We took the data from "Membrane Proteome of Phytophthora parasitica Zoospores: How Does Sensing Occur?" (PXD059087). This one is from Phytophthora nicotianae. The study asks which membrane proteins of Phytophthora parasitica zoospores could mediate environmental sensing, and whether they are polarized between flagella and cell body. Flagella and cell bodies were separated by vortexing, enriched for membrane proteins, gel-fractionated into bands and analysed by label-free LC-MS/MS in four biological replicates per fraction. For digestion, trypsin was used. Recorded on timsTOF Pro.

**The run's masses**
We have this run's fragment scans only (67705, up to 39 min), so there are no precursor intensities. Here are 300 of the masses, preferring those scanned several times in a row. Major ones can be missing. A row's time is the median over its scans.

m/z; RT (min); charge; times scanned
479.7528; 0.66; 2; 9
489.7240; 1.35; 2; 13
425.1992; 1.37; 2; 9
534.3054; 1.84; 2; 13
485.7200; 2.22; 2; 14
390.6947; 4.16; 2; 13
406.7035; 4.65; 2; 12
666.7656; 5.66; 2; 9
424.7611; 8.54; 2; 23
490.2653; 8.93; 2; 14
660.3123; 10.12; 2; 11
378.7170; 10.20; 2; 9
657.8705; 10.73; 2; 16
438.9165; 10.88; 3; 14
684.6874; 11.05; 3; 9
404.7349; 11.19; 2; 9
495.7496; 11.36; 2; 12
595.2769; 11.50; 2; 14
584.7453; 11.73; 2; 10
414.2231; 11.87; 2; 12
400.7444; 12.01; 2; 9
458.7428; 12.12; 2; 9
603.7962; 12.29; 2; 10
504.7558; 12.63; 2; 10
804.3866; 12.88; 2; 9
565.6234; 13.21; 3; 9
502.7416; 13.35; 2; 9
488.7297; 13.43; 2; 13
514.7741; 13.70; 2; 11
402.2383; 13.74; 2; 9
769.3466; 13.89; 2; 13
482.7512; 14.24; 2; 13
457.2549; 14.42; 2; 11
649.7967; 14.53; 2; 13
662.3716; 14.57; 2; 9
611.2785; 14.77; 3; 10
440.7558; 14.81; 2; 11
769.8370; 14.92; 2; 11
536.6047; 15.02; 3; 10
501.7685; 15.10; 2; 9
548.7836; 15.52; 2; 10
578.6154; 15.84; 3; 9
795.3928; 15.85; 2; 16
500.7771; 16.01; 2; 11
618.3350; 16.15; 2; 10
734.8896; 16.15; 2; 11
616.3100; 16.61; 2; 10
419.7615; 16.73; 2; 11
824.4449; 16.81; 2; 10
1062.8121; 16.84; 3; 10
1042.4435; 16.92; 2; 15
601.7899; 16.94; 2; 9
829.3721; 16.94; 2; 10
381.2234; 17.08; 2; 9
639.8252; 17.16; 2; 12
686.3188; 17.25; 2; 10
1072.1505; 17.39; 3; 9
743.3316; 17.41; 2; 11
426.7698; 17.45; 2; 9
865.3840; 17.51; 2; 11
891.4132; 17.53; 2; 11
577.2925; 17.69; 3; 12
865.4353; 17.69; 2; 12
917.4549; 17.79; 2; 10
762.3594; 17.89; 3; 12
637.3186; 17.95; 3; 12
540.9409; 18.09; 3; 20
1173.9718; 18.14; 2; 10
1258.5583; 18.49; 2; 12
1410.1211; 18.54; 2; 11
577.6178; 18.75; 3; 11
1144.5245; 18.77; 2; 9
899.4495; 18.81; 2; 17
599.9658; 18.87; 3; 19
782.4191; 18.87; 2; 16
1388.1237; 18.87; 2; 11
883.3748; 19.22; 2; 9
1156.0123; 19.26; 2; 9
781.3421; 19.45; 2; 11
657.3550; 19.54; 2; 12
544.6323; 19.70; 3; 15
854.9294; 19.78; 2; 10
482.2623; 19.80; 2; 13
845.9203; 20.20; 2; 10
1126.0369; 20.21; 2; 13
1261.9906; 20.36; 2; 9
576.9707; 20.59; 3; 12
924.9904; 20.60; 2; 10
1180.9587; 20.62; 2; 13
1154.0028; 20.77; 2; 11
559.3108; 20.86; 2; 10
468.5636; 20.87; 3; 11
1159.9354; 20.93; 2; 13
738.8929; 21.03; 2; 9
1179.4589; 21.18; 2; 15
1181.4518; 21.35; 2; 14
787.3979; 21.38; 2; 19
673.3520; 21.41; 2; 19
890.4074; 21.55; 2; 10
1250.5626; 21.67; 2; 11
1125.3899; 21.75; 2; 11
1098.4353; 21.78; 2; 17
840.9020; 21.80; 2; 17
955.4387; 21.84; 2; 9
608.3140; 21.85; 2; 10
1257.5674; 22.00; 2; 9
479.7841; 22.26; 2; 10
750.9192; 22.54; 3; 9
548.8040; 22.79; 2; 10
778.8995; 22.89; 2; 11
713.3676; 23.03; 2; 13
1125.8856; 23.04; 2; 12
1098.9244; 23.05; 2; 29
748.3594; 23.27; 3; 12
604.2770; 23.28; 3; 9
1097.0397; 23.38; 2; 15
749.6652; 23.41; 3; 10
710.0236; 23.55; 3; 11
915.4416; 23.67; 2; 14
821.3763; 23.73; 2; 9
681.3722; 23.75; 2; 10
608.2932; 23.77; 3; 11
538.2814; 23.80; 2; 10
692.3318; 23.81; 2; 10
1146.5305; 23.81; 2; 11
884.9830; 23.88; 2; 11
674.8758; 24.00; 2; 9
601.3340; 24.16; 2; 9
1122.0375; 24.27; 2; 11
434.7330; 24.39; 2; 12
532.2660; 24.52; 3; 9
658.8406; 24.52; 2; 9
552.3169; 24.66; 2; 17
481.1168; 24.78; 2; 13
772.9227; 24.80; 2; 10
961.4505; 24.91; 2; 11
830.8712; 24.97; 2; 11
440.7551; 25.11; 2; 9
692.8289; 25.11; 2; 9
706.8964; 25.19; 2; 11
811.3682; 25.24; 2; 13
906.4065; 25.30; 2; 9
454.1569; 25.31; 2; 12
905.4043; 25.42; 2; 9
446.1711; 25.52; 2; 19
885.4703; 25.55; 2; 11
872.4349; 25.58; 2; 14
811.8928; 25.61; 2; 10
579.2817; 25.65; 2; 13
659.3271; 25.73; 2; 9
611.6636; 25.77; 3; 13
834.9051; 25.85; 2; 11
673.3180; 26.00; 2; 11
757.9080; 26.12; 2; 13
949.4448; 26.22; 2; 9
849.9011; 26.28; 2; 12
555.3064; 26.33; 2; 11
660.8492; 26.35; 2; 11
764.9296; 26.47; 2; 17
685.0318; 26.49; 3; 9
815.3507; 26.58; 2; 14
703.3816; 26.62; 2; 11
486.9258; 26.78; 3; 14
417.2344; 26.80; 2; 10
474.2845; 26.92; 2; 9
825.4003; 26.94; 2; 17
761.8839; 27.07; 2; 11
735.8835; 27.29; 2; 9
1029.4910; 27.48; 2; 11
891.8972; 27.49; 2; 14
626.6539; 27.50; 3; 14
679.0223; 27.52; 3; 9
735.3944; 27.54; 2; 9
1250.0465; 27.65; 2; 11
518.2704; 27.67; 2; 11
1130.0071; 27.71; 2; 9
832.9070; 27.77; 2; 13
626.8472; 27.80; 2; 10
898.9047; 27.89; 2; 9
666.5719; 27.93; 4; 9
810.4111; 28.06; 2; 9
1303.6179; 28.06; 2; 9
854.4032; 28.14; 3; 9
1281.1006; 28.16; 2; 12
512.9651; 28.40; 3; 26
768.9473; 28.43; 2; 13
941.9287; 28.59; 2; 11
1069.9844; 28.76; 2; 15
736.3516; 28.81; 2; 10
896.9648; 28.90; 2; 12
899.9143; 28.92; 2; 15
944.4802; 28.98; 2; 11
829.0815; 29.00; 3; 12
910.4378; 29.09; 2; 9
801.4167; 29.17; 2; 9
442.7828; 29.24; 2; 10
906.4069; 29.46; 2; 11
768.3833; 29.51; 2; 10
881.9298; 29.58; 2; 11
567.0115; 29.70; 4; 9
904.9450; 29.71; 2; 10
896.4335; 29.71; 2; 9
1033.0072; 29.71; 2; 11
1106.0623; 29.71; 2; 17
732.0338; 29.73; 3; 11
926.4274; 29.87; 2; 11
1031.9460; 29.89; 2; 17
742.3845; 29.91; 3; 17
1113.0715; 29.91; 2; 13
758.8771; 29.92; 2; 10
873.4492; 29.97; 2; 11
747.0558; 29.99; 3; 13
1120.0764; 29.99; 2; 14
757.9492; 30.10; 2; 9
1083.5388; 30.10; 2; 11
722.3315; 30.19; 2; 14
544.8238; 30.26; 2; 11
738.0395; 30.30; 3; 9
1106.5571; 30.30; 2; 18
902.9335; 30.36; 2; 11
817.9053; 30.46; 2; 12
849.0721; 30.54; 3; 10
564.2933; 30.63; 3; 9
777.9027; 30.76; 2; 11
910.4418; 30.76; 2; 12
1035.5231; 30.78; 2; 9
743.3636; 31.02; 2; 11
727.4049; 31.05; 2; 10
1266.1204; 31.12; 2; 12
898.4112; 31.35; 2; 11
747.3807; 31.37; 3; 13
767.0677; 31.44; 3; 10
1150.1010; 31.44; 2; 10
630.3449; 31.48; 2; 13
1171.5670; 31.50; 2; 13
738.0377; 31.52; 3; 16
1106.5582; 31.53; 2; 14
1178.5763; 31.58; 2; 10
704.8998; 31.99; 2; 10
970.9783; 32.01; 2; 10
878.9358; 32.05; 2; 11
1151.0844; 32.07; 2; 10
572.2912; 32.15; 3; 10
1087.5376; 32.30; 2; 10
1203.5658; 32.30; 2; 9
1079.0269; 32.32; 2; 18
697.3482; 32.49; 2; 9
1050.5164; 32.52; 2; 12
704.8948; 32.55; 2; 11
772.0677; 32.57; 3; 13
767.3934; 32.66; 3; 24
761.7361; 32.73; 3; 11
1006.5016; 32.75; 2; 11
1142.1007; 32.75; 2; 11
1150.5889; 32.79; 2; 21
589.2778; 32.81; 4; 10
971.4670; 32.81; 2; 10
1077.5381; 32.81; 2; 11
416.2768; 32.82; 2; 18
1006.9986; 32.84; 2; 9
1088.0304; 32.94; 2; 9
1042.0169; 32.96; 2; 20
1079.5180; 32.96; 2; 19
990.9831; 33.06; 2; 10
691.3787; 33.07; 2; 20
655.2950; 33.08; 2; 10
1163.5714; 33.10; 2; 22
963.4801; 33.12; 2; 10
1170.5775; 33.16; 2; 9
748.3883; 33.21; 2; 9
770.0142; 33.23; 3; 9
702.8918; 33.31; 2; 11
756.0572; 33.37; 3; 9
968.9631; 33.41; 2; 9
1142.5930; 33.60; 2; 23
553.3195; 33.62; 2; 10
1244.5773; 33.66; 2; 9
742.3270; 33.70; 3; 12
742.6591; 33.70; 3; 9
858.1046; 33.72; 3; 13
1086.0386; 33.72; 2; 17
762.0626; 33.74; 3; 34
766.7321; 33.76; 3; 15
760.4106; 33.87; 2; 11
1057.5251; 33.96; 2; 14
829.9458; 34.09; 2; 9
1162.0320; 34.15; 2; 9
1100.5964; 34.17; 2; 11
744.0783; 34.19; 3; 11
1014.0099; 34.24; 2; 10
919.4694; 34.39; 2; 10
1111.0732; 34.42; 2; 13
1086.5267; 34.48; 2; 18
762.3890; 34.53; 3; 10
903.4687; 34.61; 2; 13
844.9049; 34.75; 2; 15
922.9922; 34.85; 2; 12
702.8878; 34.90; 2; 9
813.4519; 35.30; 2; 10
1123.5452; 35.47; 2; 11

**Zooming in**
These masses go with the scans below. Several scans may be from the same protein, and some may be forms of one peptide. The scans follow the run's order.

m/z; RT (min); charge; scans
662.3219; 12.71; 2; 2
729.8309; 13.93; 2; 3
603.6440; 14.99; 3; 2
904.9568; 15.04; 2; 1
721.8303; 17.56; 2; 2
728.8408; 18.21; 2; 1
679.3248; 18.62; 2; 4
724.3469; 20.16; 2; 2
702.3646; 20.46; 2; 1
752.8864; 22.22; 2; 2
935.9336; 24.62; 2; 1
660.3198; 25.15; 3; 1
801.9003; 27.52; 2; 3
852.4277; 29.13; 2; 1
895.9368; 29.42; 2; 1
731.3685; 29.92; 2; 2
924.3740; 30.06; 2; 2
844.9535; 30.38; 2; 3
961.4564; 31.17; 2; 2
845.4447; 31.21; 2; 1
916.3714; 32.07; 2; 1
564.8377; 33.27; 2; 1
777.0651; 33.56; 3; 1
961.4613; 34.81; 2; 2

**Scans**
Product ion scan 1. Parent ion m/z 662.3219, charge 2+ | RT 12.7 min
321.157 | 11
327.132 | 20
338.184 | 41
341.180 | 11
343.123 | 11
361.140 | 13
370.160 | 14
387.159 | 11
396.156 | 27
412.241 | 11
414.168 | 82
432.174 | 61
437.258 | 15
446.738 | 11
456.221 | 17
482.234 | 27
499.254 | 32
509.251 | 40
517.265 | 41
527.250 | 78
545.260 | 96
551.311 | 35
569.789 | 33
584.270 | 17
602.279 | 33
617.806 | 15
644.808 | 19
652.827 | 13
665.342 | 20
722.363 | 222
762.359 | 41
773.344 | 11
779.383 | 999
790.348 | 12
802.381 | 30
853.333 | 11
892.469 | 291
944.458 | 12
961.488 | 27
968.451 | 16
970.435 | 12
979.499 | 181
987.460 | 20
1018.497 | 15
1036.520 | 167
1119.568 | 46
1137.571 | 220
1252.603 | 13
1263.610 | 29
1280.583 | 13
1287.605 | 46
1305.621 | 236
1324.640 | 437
Fragment annotation: nothing assigned
Leading candidate: no confident match

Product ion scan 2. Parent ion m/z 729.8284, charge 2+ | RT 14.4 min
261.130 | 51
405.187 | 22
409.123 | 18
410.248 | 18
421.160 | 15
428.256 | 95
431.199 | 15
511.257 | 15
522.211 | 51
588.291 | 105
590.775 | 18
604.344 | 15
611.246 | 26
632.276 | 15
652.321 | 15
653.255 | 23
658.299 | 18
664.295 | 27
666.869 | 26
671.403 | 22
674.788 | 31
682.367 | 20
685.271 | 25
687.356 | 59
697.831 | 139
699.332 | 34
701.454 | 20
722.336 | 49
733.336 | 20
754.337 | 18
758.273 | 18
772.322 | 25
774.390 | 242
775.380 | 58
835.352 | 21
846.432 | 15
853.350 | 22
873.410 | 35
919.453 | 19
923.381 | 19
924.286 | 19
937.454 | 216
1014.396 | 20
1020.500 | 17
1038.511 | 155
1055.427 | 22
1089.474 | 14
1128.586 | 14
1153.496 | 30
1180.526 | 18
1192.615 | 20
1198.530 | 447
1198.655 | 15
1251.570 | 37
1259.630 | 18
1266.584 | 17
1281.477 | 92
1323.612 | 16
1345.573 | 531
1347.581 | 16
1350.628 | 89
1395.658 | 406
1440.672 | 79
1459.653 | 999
Fragment annotation:
  261.130 b2
  409.123 int. M[+15.9949]C[+57.0215]T
  410.248 y4-H2O
  421.160 b3
  428.256 y4
  522.211 b4
  588.291 y5
  685.271 b5
  687.356 y6
  697.831 precursor-CH4SO^2
  774.390 y7
  919.453 y8-H2O
  937.454 y8
  1020.500 y9-H2O
  1038.511 y9
  1180.526 y10-H2O
  1198.530 y10
  1345.573 y11
Leading candidate: IM[+15.9949]C[+57.0215]TYSVC[+57.0215]PSPK (almost certain)
Protein: Tubulin beta chain (AM587_10007958, W2III5)

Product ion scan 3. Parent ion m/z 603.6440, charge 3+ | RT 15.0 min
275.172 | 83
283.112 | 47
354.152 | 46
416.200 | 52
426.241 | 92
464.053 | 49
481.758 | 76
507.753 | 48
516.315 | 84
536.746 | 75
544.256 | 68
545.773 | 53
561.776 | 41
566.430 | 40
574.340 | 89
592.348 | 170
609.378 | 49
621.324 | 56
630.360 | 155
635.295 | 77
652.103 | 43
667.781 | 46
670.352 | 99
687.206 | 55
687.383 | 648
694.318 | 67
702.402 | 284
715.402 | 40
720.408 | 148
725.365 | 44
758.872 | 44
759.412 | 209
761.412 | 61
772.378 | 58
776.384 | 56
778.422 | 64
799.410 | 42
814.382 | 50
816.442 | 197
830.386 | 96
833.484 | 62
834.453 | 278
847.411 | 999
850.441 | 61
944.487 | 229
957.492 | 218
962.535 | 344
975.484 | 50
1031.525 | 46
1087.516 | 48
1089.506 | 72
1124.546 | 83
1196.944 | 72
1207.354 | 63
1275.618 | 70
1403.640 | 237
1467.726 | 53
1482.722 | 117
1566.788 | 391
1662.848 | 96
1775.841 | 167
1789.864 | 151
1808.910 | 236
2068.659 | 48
Fragment annotation:
  275.172 y3
  481.758 b9^2
  516.315 y5
  536.746 y11-NH3^2
  561.776 b10^2
  574.340 b5-H2O
  592.348 b5
  630.360 y6
  670.352 y7-NH3
  687.383 y7
  702.402 b6-H2O
  720.408 b6
  758.872 b14-H2O^2
  759.412 b7-H2O
  816.442 b8-H2O
  830.386 y8-NH3
  834.453 b8
  847.411 y8
  944.487 b9-H2O
  975.484 y9
  1089.506 y11
  1403.640 b13-H2O
  1467.726 y14
  1566.788 y15
  1662.848 y16-NH3
  1808.910 precursor
Leading candidate: ELVHIQGGQC[+57.0215]GNQIGAK (almost certain)
Protein: Tubulin beta chain (AM587_10007958, W2III5)

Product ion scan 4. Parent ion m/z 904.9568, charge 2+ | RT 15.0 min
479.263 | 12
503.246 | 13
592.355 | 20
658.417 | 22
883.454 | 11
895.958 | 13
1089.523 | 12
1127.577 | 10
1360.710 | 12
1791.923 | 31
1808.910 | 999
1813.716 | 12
Fragment annotation:
  479.263 b4
  592.355 b5
  895.958 precursor-H2O^2
  1089.523 y11
  1808.910 precursor
Leading candidate: ELVHIQGGQC[+57.0215]GNQIGAK (about even)
Protein: Tubulin beta chain (AM587_10007958, W2III5), if the peptide is right

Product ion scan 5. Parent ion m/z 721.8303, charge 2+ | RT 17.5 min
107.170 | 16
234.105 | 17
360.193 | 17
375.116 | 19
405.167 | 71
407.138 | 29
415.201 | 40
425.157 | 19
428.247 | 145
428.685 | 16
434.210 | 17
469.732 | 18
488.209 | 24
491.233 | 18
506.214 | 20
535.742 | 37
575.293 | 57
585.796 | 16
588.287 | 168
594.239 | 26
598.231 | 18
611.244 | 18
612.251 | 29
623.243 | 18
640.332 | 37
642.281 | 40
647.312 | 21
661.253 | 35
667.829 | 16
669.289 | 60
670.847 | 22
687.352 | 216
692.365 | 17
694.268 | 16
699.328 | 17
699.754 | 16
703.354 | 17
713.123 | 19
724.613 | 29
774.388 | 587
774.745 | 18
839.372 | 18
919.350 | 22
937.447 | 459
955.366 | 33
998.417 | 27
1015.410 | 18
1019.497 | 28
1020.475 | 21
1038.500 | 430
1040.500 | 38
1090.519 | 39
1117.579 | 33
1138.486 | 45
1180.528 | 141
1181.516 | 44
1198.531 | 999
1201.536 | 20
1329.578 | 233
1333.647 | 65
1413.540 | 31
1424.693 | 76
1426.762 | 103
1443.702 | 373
Against scan 2, this peptide measures about 16.00 Da lighter. The peaks in common include scan 2's y4, y5, y6, y7, y8, y9 and y10. Moved by the same mass: scan 2's b3 to 405.167, b4 to 506.214, b5 to 669.289, y11 to 1329.578.
Fragment annotation:
  405.167 b3
  428.247 y4
  488.209 b4-H2O
  506.214 b4
  588.287 y5
  669.289 b5
  687.352 y6
  774.388 y7
  937.447 y8
  1015.410 b8
  1020.475 y9-H2O
  1038.500 y9
  1180.528 y10-H2O
  1181.516 y10-NH3
  1198.531 y10
  1329.578 y11
Leading candidate: IMC[+57.0215]TYSVC[+57.0215]PSPK (almost certain)
Protein: Tubulin beta chain (AM587_10007958, W2III5)

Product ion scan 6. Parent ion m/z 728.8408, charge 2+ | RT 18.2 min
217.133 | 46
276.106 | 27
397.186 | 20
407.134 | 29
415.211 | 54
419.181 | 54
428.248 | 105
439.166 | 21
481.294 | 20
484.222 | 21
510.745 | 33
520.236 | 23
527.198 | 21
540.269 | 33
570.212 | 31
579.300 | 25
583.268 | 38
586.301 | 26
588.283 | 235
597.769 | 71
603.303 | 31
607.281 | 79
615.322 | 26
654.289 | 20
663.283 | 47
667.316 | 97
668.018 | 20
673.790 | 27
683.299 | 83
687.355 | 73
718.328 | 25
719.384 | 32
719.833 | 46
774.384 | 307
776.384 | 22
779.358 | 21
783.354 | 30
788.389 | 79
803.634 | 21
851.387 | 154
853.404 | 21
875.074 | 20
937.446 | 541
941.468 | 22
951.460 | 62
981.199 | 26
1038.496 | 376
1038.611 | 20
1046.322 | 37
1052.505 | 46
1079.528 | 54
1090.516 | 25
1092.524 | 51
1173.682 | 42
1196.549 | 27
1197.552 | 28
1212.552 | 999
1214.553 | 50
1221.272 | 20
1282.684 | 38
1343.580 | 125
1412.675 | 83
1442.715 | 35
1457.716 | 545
Relative to scan 5, the neutral mass is about 14.02 Da heavier. Recurring here: that scan's y4, y5, y6, y7, y8 and y9. Shifted by that mass: scan 5's b3 to 419.181, b4 to 520.236, b5 to 683.299, y10 to 1212.552, y11 to 1343.580.
Fragment annotation:
  217.133 a2
  419.181 b3
  428.248 y4
  439.166 int. C[+71.0371]TY
  510.745 y9-H2O^2
  520.236 b4
  588.283 y5
  597.769 y10-H2O^2
  663.283 y11-H2O^2
  683.299 b5
  687.355 y6
  719.833 precursor-H2O^2
  774.384 y7
  851.387 b7-H2O
  937.446 y8
  1038.496 y9
  1212.552 y10
  1343.580 y11
Leading candidate: IMC[+71.0371]TYSVC[+57.0215]PSPK (highly likely)
Protein: Tubulin beta chain (AM587_10007958, W2III5)

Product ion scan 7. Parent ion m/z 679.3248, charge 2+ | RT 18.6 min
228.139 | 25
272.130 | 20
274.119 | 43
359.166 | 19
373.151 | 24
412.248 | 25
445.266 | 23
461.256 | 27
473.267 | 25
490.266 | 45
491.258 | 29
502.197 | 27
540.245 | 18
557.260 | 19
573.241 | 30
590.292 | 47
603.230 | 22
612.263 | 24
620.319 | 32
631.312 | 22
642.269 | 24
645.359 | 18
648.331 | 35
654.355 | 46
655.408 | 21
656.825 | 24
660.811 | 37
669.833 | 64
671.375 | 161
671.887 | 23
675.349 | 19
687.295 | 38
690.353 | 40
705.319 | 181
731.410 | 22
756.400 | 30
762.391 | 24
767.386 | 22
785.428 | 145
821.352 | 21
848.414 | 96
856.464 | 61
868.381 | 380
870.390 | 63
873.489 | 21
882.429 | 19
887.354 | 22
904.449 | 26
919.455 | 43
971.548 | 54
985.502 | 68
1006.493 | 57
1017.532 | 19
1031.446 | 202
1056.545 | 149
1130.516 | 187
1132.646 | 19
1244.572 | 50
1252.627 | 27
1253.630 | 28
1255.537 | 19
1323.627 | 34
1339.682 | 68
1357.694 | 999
Fragment annotation:
  490.266 b4
  540.245 int. NVYY
  590.292 y6
  705.319 y7
  868.381 y8
  1031.446 y9
  1130.516 y10
Leading candidate: INVYYN[+0.9840]EATGGR (almost certain)
Protein: Tubulin beta chain (AM587_10007958, W2III5)

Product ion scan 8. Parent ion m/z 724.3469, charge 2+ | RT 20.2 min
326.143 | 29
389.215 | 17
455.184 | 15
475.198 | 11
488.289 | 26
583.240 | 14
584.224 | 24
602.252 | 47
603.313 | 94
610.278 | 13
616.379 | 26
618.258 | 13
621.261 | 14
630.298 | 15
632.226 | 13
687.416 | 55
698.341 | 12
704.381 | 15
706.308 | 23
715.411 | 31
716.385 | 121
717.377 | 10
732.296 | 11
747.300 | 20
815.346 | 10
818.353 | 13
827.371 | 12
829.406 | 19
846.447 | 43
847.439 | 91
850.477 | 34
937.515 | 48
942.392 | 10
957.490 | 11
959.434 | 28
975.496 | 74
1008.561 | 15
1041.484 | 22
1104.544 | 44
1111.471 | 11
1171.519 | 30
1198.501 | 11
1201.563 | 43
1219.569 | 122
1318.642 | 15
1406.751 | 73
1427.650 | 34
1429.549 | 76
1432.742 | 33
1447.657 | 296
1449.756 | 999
Fragment annotation:
  389.215 y3
  455.184 b4-H2O
  488.289 y4
  583.240 b5-H2O
  584.224 b5-NH3
  603.313 y5
  610.278 y10^2
  716.385 y6
  732.296 b6
  827.371 b7-H2O
  847.439 y7
  942.392 b8-H2O
  975.496 y8
  1104.544 y9
  1201.563 y10-H2O
  1219.569 y10
  1318.642 y11
Leading candidate: EVDEQMLN[+0.9840]VQNK (almost certain)
Protein: Tubulin beta chain (AM587_10007958, W2III5)

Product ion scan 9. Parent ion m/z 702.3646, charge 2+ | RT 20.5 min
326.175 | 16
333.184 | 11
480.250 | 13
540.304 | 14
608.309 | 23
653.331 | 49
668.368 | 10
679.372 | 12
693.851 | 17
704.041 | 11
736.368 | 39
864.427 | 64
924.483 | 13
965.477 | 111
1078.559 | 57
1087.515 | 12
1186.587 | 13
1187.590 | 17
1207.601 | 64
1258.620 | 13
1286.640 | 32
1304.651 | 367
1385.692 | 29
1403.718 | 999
Fragment annotation:
  326.175 b3
  333.184 y3
  480.250 y4
  540.304 b5
  608.309 y5
  668.368 b6
  693.851 precursor-NH3^2
  736.368 y6
  864.427 y7
  924.483 b8
  965.477 y8
  1078.559 y9
  1186.587 b10
  1187.590 b10 iso1
  1207.601 y10
  1286.640 y11-H2O
  1304.651 y11
  1403.718 precursor
Leading candidate: VPELTQQQFDAK (almost certain)
Protein: Tubulin beta chain (AM587_10007958, W2III5)

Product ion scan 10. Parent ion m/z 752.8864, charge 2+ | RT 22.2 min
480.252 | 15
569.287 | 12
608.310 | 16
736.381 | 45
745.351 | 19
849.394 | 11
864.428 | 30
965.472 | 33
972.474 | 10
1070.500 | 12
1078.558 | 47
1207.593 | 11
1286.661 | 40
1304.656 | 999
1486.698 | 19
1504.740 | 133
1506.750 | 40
Relative to scan 9, the neutral mass is about 101.04 Da heavier. Shared peaks include scan 9's y4, y5, y7, y8, y9, y10 and y11.
Fragment annotation:
  480.252 y4
  608.310 y5
  864.428 y7
  965.472 y8
  1078.558 y9
  1207.593 y10
  1286.661 y11-H2O
  1304.656 y11
Leading candidate: TVPELTQQQFDAK (almost certain)
Protein: Tubulin beta chain (AM587_10007958, W2III5)

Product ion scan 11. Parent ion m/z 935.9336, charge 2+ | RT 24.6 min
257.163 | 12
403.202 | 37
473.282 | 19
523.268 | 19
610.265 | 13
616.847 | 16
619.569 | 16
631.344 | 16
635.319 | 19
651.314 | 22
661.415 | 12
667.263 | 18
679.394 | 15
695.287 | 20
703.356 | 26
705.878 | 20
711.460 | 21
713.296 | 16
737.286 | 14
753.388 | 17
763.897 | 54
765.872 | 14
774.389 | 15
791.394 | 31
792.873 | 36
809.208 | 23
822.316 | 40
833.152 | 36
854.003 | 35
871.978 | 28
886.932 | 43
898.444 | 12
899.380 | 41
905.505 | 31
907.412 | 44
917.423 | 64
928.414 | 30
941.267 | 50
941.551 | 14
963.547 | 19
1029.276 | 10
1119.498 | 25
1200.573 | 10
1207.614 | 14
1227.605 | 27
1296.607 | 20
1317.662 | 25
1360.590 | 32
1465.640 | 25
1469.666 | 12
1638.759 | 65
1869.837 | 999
Fragment annotation:
  257.163 y2-H2O
  403.202 b4
  651.314 y6
  822.316 b8
  1119.498 b11
  1296.607 y12
  1360.590 b14-H2O
  1465.640 b15
  1638.759 y16
Leading candidate: TMGLGDC[+57.0215]SIPSTGTSMQK (highly likely)
Protein: Elicitin protein (AM587_10002692, A0A0W8BVJ2)

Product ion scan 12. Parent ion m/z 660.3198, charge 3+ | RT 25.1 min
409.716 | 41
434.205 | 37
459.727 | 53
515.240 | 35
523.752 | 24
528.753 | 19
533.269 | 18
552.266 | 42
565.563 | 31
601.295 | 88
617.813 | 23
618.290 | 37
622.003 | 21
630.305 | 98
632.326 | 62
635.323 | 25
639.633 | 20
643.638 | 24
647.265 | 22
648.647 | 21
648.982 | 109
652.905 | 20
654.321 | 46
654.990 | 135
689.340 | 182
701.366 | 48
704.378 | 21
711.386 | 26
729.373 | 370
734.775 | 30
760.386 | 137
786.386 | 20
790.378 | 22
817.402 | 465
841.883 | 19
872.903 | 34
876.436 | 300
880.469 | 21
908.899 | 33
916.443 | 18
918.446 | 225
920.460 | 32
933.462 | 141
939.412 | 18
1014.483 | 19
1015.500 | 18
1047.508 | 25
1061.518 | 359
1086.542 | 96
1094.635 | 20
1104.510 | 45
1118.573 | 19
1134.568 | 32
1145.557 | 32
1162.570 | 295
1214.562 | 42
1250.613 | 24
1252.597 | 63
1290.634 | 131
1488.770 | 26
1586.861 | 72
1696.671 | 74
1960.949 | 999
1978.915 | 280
Fragment annotation:
  434.205 int. FGQT
  459.727 y9^2
  515.240 y10-NH3^2
  523.752 y10^2
  552.266 y11^2
  601.295 b11-H2O^2
  630.305 b5
  632.326 y5
  654.321 precursor-H2O^3
  689.340 y6
  729.373 b6
  760.386 y7
  817.402 y8
  872.903 b16-NH3^2
  876.436 b7
  916.443 b8-NH3
  918.446 y9
  933.462 b8
  1061.518 b9
  1134.568 a10
  1145.557 b10-NH3
  1162.570 b10
  1250.613 y12
  1290.634 b12
Leading candidate: RPDNFVFGQTGAGNNWAK (almost certain)
Protein: Tubulin beta chain (AM587_10007958, W2III5)

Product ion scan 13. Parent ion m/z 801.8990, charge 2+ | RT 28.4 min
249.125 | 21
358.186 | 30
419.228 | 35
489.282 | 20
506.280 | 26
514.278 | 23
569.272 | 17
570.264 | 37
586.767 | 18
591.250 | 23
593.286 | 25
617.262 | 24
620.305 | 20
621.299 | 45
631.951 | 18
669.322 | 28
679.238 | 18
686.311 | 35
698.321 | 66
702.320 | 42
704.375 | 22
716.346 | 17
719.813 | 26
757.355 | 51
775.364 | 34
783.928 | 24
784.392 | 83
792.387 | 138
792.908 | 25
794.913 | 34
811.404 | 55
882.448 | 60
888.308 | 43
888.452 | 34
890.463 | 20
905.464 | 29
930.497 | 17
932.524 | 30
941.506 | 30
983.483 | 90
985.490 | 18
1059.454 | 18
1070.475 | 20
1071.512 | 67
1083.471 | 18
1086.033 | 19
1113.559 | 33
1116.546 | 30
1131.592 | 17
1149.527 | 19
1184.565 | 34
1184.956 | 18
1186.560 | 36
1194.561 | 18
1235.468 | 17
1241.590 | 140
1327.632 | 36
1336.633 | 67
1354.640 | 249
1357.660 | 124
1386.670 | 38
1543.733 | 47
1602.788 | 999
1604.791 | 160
Fragment annotation:
  249.125 b2
  419.228 b4
  570.264 y4
  620.305 b6
  621.299 y11^2
  669.322 y12-NH3^2
  698.321 y5
  775.364 b8-NH3
  792.387 b8
  811.404 y6
  882.448 y7
  888.452 b9-NH3
  905.464 b9
  983.483 y8
  1184.565 y10
  1241.590 y11
  1336.633 y12-H2O
  1602.788 precursor
Leading candidate: TFIGNSTAIQEM[+15.9949]FK (almost certain)
Protein: Tubulin beta chain (AM587_10007958, W2III5)

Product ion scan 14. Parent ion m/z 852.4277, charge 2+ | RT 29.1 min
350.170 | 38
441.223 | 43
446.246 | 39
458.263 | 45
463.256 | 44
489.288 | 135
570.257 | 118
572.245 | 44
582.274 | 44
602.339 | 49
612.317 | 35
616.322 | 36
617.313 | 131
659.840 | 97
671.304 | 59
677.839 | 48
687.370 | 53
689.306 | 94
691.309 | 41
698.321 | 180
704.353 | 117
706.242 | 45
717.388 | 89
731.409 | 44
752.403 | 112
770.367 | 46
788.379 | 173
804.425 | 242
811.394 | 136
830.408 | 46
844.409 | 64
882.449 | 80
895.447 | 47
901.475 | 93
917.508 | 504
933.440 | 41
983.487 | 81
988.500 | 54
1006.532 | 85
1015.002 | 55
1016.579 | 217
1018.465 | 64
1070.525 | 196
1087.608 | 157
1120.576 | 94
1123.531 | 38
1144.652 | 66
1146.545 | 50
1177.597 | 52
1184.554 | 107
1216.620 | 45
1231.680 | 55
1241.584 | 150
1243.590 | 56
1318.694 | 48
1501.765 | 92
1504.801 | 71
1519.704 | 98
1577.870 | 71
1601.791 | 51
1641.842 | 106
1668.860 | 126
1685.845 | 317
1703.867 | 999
Compared with scan 13, the neutral mass is about 101.06 Da heavier. The peaks in common include that scan's y4, y5, y6, y7, y8, y10 and y11. Moved by the same mass: scan 13's b9 to 1006.532 (b10 here).
Fragment annotation:
  350.170 b3
  441.223 y3
  463.256 b4
  570.257 y4
  677.839 y12^2
  698.321 y5
  811.394 y6
  882.449 y7
  983.487 y8
  988.500 b10-H2O
  1006.532 b10
  1070.525 y9
  1184.554 y10
  1241.584 y11
  1501.765 y13
Leading candidate: TTFIGNSTAIQEM[+15.9949]FK (almost certain)
Protein: Tubulin beta chain (AM587_10007958, W2III5)

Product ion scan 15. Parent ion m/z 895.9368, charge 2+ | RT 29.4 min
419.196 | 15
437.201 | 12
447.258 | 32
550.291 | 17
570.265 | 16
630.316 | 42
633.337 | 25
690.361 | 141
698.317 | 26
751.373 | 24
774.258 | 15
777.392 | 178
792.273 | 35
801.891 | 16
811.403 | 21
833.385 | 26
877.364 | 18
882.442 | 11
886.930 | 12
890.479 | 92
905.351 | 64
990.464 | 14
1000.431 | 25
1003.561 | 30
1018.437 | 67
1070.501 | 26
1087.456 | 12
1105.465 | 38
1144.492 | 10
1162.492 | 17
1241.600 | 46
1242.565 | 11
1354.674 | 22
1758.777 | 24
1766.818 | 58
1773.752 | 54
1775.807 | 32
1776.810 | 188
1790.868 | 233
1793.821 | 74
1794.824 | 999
Relative to scan 14, this peptide measures about 87.02 Da heavier. Shared peaks include that scan's y4, y5, y6, y7, y9 and y11.
Fragment annotation:
  419.196 b4-H2O
  437.201 b4
  550.291 b5
  570.265 y4
  698.317 y5
  751.373 y13^2
  801.891 y14^2
  811.403 y6
  882.442 y7
  886.930 precursor-H2O^2
  1070.501 y9
  1241.600 y11
  1354.674 y12
  1790.868 precursor
Leading candidate: STTFIGNSTAIQEM[+15.9949]FK (highly likely)
Protein: Tubulin beta chain (AM587_10007958, W2III5)

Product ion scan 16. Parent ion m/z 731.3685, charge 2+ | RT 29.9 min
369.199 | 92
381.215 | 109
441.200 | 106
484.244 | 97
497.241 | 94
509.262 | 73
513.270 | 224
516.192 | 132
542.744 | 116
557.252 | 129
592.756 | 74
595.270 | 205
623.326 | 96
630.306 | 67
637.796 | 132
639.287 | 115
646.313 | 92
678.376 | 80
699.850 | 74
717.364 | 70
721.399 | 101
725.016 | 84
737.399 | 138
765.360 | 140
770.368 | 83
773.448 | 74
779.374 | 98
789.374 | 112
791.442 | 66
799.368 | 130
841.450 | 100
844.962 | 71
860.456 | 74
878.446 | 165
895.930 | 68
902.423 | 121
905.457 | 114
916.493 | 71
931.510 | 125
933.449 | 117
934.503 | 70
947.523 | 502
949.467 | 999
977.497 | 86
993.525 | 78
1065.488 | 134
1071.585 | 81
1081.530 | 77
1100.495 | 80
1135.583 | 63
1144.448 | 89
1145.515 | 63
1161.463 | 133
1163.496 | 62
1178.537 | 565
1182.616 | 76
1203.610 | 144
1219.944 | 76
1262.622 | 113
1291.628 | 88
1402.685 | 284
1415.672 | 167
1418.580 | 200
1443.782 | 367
Fragment annotation:
  369.199 y6^2
  381.215 y3
  441.200 int. DPDL
  513.270 b5
  637.796 y11-NH3^2
  646.313 y11^2
  949.467 y8
  1081.530 b10
  1178.537 y10
  1291.628 y11
Leading candidate: GLINDPDLDQSFK (almost certain)
Protein: 3-deoxy-7-phosphoheptulonate synthase (L914_01021, W2P549)

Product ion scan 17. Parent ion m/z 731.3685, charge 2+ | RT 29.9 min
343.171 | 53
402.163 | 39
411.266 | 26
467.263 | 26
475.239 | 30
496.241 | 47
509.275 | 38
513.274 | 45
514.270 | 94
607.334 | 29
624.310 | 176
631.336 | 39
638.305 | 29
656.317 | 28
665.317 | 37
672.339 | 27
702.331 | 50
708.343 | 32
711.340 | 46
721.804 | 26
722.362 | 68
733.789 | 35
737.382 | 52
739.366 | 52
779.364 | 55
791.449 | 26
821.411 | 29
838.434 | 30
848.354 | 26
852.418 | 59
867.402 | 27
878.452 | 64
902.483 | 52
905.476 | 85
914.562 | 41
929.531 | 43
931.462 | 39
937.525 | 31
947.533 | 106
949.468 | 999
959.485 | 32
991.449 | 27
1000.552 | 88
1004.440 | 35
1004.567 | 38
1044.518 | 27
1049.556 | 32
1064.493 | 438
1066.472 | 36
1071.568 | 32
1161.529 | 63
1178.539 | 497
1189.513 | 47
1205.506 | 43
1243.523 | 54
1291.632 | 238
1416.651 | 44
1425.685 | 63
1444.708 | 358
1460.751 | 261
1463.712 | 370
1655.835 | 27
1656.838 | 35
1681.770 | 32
Same precursor as scan 16 and at about the same time. Shared peaks include scan 16's b5, y8, y10 and y11.
Fragment annotation:
  475.239 y8^2
  496.241 b5-NH3
  509.275 y4
  513.274 b5
  624.310 y5
  722.362 precursor-H2O^2
  737.382 y6
  821.411 b8-NH3
  838.434 b8
  852.418 y7
  931.462 y8-H2O
  949.468 y8
  1064.493 y9
  1161.529 y10-NH3
  1178.539 y10
  1291.632 y11
Leading candidate: GLINDPDLDQSFK (almost certain)
Protein: 3-deoxy-7-phosphoheptulonate synthase (L914_01021, W2P549)

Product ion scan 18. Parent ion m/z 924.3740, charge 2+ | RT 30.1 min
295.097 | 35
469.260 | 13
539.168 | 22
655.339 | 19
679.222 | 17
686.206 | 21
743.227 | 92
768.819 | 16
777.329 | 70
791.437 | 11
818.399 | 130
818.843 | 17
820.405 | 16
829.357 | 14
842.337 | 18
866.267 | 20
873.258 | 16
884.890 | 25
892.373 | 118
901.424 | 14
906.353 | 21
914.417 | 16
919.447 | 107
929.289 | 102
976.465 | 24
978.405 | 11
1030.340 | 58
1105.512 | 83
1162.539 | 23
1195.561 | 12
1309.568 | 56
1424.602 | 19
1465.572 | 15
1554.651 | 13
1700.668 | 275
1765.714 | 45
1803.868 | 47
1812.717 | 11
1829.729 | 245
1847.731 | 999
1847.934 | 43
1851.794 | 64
Fragment annotation:
  295.097 y2
  469.260 b4
  539.168 y4
  655.339 b5
  686.206 y5
  743.227 y6
  777.329 b13^2
  818.399 b6
  892.373 precursor-CH4SO^2
  901.424 b7-H2O
  919.447 b7
  929.289 y8
  976.465 b8
  1030.340 y9
  1105.512 b9
  1162.539 b10
  1309.568 b11
  1424.602 b12
  1700.668 b14
  1847.731 precursor
Leading candidate: AFLHWYTGEGM[+15.9949]DEM[+15.9949]E (almost certain)
Protein: Tubulin beta chain (AM587_10007958, W2III5)

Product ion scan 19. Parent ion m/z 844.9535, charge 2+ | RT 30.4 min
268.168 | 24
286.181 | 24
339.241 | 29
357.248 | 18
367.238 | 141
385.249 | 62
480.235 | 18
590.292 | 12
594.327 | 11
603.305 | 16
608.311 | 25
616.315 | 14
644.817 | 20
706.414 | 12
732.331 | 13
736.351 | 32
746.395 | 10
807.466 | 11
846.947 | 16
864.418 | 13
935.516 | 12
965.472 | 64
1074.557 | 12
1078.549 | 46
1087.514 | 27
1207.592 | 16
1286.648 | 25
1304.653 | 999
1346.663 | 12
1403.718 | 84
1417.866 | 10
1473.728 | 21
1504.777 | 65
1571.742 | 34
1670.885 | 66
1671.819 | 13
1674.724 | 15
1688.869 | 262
Relative to scan 10, the neutral mass is about 184.13 Da heavier. Recurring here: that scan's y5, y7, y8, y9, y10 and y11.
Fragment annotation:
  268.168 b3-H2O
  286.181 b3
  357.248 a4
  367.238 b4-H2O
  385.249 b4
  590.292 y5-H2O
  608.311 y5
  706.414 b7-H2O
  736.351 y6
  807.466 b8-H2O
  864.418 y7
  935.516 b9-H2O
  965.472 y8
  1078.549 y9
  1207.592 y10
  1286.648 y11-H2O
  1304.653 y11
  1403.718 y12
  1504.777 y13
Leading candidate: ALTVPELTQQQFDAK (almost certain)
Protein: Tubulin beta chain (AM587_10007958, W2III5)

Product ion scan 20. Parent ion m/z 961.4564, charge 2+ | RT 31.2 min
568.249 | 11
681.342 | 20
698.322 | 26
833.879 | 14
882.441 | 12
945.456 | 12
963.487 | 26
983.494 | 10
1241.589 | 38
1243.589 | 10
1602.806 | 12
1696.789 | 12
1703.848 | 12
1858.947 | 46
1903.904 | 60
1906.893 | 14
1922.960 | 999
Against scan 15, this peptide measures about 131.04 Da heavier. The peaks in common include scan 15's y5, y7 and y11. Shifted by that mass: that scan's b4 to 568.249 (b5 here), b5 to 681.342 (b6 here).
Fragment annotation:
  568.249 b5
  681.342 b6
  698.322 y5
  882.441 y7
  983.494 y8
  1241.589 y11
  1602.806 y14
  1703.848 y15
Leading candidate: MSTTFIGNSTAIQEM[+15.9949]FK (highly likely)
Protein: Tubulin beta chain (AM587_10007958, W2III5)

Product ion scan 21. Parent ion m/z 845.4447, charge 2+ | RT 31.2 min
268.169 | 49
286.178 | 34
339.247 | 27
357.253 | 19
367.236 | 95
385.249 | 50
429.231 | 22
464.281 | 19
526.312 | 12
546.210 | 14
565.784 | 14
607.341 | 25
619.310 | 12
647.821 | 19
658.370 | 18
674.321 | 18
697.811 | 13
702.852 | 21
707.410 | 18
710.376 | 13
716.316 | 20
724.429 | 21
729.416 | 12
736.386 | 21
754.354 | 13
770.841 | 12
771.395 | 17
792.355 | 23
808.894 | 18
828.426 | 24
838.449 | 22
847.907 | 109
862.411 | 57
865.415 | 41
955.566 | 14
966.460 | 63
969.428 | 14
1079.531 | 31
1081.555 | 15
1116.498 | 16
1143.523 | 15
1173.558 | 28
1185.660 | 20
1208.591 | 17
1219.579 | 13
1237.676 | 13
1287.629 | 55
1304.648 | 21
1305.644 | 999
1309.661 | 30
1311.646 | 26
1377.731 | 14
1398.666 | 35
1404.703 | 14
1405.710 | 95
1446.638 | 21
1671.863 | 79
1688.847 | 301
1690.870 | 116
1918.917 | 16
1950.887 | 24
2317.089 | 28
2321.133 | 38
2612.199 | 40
Fragment annotation:
  268.169 b3-H2O
  286.178 b3
  357.253 a4
  367.236 b4-H2O
  385.249 b4
  464.281 b5-H2O
  702.852 y12^2
  724.429 b7
  865.415 y7
  966.460 y8
  1079.531 y9
  1208.591 y10
  1287.629 y11-H2O
  1305.644 y11
  1404.703 y12
Leading candidate: ALTVPELTQQ[+0.9840]QFDAK (less likely); ALTVPELTQ[+0.9840]QQFDAK (less likely); ALTVPELTQQQ[+0.9840]FDAK (less likely)
Protein: Tubulin beta chain (AM587_10007958, W2III5)

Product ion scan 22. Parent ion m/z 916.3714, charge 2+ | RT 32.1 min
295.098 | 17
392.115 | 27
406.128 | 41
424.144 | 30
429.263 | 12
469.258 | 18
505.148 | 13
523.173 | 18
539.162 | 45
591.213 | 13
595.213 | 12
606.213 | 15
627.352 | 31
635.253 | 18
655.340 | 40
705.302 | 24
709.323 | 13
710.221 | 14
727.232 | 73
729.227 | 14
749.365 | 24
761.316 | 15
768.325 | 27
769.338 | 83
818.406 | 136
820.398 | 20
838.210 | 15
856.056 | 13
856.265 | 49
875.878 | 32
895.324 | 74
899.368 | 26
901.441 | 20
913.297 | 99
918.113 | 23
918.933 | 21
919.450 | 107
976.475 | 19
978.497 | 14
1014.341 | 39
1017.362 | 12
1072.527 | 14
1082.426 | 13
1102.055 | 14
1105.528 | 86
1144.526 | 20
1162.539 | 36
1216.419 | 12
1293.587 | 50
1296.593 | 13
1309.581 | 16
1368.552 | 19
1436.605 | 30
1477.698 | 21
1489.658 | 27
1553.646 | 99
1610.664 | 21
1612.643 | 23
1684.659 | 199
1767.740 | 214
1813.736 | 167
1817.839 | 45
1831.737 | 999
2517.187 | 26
Relative to scan 18, this peptide measures about 16.01 Da lighter. Shared peaks include that scan's b5, b6, b7, b8, b9, b10, y2 and y4. Moved by the same mass, divided by the ion's charge: scan 18's b11 to 1293.587, b13^2 to 769.338, b14 to 1684.659, y6 to 727.232, y8 to 913.297.
Fragment annotation:
  295.098 y2
  392.115 int. DEM[+15.9949]
  406.128 y3-H2O
  424.144 y3
  469.258 b4
  539.162 y4
  606.213 y5-CH4SO
  655.340 b5
  727.232 y6
  769.338 b13^2
  818.406 b6
  856.265 y7
  901.441 b7-H2O
  913.297 y8
  919.450 b7
  976.475 b8
  1014.341 y9
  1105.528 b9
  1144.526 b10-H2O
  1162.539 b10
  1293.587 b11
  1684.659 b14
  1831.737 precursor
Leading candidate: AFLHWYTGEGMDEM[+15.9949]E (almost certain)
Protein: Tubulin beta chain (AM587_10007958, W2III5)

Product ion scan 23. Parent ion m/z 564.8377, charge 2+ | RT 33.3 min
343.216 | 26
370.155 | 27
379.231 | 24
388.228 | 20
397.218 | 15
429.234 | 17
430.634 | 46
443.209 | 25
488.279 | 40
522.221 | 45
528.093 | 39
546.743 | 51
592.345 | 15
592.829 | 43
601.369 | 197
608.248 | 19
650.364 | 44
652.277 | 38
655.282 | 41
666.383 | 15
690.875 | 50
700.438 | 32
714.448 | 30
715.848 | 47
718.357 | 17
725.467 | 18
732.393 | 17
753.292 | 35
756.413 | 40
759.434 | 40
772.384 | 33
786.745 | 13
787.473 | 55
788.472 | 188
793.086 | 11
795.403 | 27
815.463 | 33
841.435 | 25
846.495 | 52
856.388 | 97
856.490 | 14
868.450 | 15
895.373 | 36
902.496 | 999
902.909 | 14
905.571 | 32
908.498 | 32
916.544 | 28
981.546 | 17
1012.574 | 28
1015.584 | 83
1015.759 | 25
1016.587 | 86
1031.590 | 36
Fragment annotation:
  429.234 b4
  488.279 y4
  601.369 y5
  700.438 y6
  756.413 b7
  787.473 y7
  902.496 y8
  1015.584 y9
  1016.587 y9 iso1
Leading candidate: LIDSVLDVVR (almost certain)
Protein: Tubulin beta chain (AM587_10007958, W2III5)

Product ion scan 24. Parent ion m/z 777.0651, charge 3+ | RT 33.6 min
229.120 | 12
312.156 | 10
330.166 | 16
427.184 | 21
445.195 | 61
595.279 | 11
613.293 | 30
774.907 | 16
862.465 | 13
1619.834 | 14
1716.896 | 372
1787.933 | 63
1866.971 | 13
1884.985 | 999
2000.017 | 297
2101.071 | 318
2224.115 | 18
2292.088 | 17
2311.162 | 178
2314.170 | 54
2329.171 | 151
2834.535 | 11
Fragment annotation: nothing assigned
Leading candidate: unidentified

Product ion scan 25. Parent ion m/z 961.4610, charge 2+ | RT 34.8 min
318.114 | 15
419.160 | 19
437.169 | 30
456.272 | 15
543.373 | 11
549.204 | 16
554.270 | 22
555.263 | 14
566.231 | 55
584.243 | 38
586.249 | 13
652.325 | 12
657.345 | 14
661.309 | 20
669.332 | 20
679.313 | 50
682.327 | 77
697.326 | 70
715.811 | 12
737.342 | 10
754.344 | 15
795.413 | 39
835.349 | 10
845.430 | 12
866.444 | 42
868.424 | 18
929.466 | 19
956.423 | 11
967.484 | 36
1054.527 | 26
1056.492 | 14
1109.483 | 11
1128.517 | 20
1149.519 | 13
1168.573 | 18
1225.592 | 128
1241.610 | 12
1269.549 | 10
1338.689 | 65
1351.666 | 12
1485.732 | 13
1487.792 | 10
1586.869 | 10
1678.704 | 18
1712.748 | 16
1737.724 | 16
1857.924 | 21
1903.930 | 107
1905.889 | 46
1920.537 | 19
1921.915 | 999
Fragment annotation:
  318.114 b3-H2O
  419.160 b4-H2O
  437.169 b4
  554.270 y4
  566.231 b5-H2O
  584.243 b5
  669.332 a6
  679.313 b6-H2O
  682.327 y5
  697.326 b6
  754.344 b7
  795.413 y6
  866.444 y7
  929.466 precursor-CH4SO^2
  967.484 y8
  1054.527 y9
  1109.483 b11-H2O
  1168.573 y10
  1225.592 y11
  1338.689 y12
  1485.732 y13
  1921.915 precursor
Leading candidate: M[+15.9949]STTFIGNSTAIQEMFK (almost certain)
Protein: Tubulin beta chain (AM587_10007958, W2III5)

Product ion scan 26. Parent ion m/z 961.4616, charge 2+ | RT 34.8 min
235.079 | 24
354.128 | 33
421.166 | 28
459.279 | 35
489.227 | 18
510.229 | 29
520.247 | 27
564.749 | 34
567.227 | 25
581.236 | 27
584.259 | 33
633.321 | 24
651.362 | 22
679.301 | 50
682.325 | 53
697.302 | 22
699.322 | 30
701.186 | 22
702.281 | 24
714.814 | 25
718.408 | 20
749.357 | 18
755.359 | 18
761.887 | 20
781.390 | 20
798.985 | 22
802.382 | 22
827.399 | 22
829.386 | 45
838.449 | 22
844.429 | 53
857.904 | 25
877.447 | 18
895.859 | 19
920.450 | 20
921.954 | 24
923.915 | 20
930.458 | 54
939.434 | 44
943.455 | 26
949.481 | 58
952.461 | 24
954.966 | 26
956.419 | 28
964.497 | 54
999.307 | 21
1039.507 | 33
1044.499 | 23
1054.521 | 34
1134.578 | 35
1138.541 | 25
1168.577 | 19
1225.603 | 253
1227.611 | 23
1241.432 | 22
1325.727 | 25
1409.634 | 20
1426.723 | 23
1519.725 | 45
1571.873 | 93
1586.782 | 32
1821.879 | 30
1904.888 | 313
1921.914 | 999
The same precursor as scan 25 and at about the same time. Shared peaks include that scan's y5, y9, y10 and y11.
Fragment annotation:
  235.079 b2
  520.247 b5-CH4SO
  679.301 b6-H2O
  682.325 y5
  844.429 y15^2
  949.481 y8-H2O
  952.461 precursor-H2O^2
  1054.521 y9
  1168.577 y10
  1225.603 y11
  1586.782 y14
  1921.914 precursor
Leading candidate: M[+15.9949]STTFIGNSTAIQEMFK (highly likely)
Protein: Tubulin beta chain (AM587_10007958, W2III5)

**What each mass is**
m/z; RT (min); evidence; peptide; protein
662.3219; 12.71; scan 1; no label; -
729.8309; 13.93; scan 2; IM[+15.9949]C[+57.0215]TYSVC[+57.0215]PSPK; Tubulin beta chain (W2III5)
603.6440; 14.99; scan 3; ELVHIQGGQC[+57.0215]GNQIGAK; Tubulin beta chain (W2III5)
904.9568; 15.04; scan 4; ELVHIQGGQC[+57.0215]GNQIGAK (uncertain); Tubulin beta chain (W2III5), if the peptide is right
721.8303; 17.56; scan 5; IMC[+57.0215]TYSVC[+57.0215]PSPK; Tubulin beta chain (W2III5)
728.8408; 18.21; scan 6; IMC[+71.0371]TYSVC[+57.0215]PSPK; Tubulin beta chain (W2III5)
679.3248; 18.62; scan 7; INVYYN[+0.9840]EATGGR; Tubulin beta chain (W2III5)
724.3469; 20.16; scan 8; EVDEQMLN[+0.9840]VQNK; Tubulin beta chain (W2III5)
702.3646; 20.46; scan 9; VPELTQQQFDAK; Tubulin beta chain (W2III5)
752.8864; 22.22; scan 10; TVPELTQQQFDAK; Tubulin beta chain (W2III5)
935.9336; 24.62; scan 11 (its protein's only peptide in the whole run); TMGLGDC[+57.0215]SIPSTGTSMQK; Elicitin protein (A0A0W8BVJ2) (rests on one peptide)
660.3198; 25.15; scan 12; RPDNFVFGQTGAGNNWAK; Tubulin beta chain (W2III5)
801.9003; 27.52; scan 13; TFIGNSTAIQEM[+15.9949]FK; Tubulin beta chain (W2III5)
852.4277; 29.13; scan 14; TTFIGNSTAIQEM[+15.9949]FK; Tubulin beta chain (W2III5)
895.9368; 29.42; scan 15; STTFIGNSTAIQEM[+15.9949]FK; Tubulin beta chain (W2III5)
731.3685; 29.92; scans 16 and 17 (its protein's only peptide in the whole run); GLINDPDLDQSFK; 3-deoxy-7-phosphoheptulonate synthase (W2P549) (rests on one peptide)
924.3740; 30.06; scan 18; AFLHWYTGEGM[+15.9949]DEM[+15.9949]E; Tubulin beta chain (W2III5)
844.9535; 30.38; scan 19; ALTVPELTQQQFDAK; Tubulin beta chain (W2III5)
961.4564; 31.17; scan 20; MSTTFIGNSTAIQEM[+15.9949]FK; Tubulin beta chain (W2III5)
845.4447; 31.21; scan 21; ALTVPELTQQ[+0.9840]QFDAK (site uncertain); Tubulin beta chain (W2III5)
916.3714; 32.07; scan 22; AFLHWYTGEGMDEM[+15.9949]E; Tubulin beta chain (W2III5)
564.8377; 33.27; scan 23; LIDSVLDVVR; Tubulin beta chain (W2III5)
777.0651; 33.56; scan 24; no label; -
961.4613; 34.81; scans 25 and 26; M[+15.9949]STTFIGNSTAIQEMFK; Tubulin beta chain (W2III5)

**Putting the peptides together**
- Scans 2, 3, 5, 6, 7, 8, 9, 10, 12, 13, 14, 15, 18, 19, 20, 21, 22, 23, 25 and 26: 14 peptides of Tubulin beta chain (AM587_10007958, W2III5). These scans cover residues 3-19, 47-58, 86-103, 112-121, 163-174, 283-297, 325-336, 363-379 and 393-407 of its 446 residues. Scan 4 may belong here too.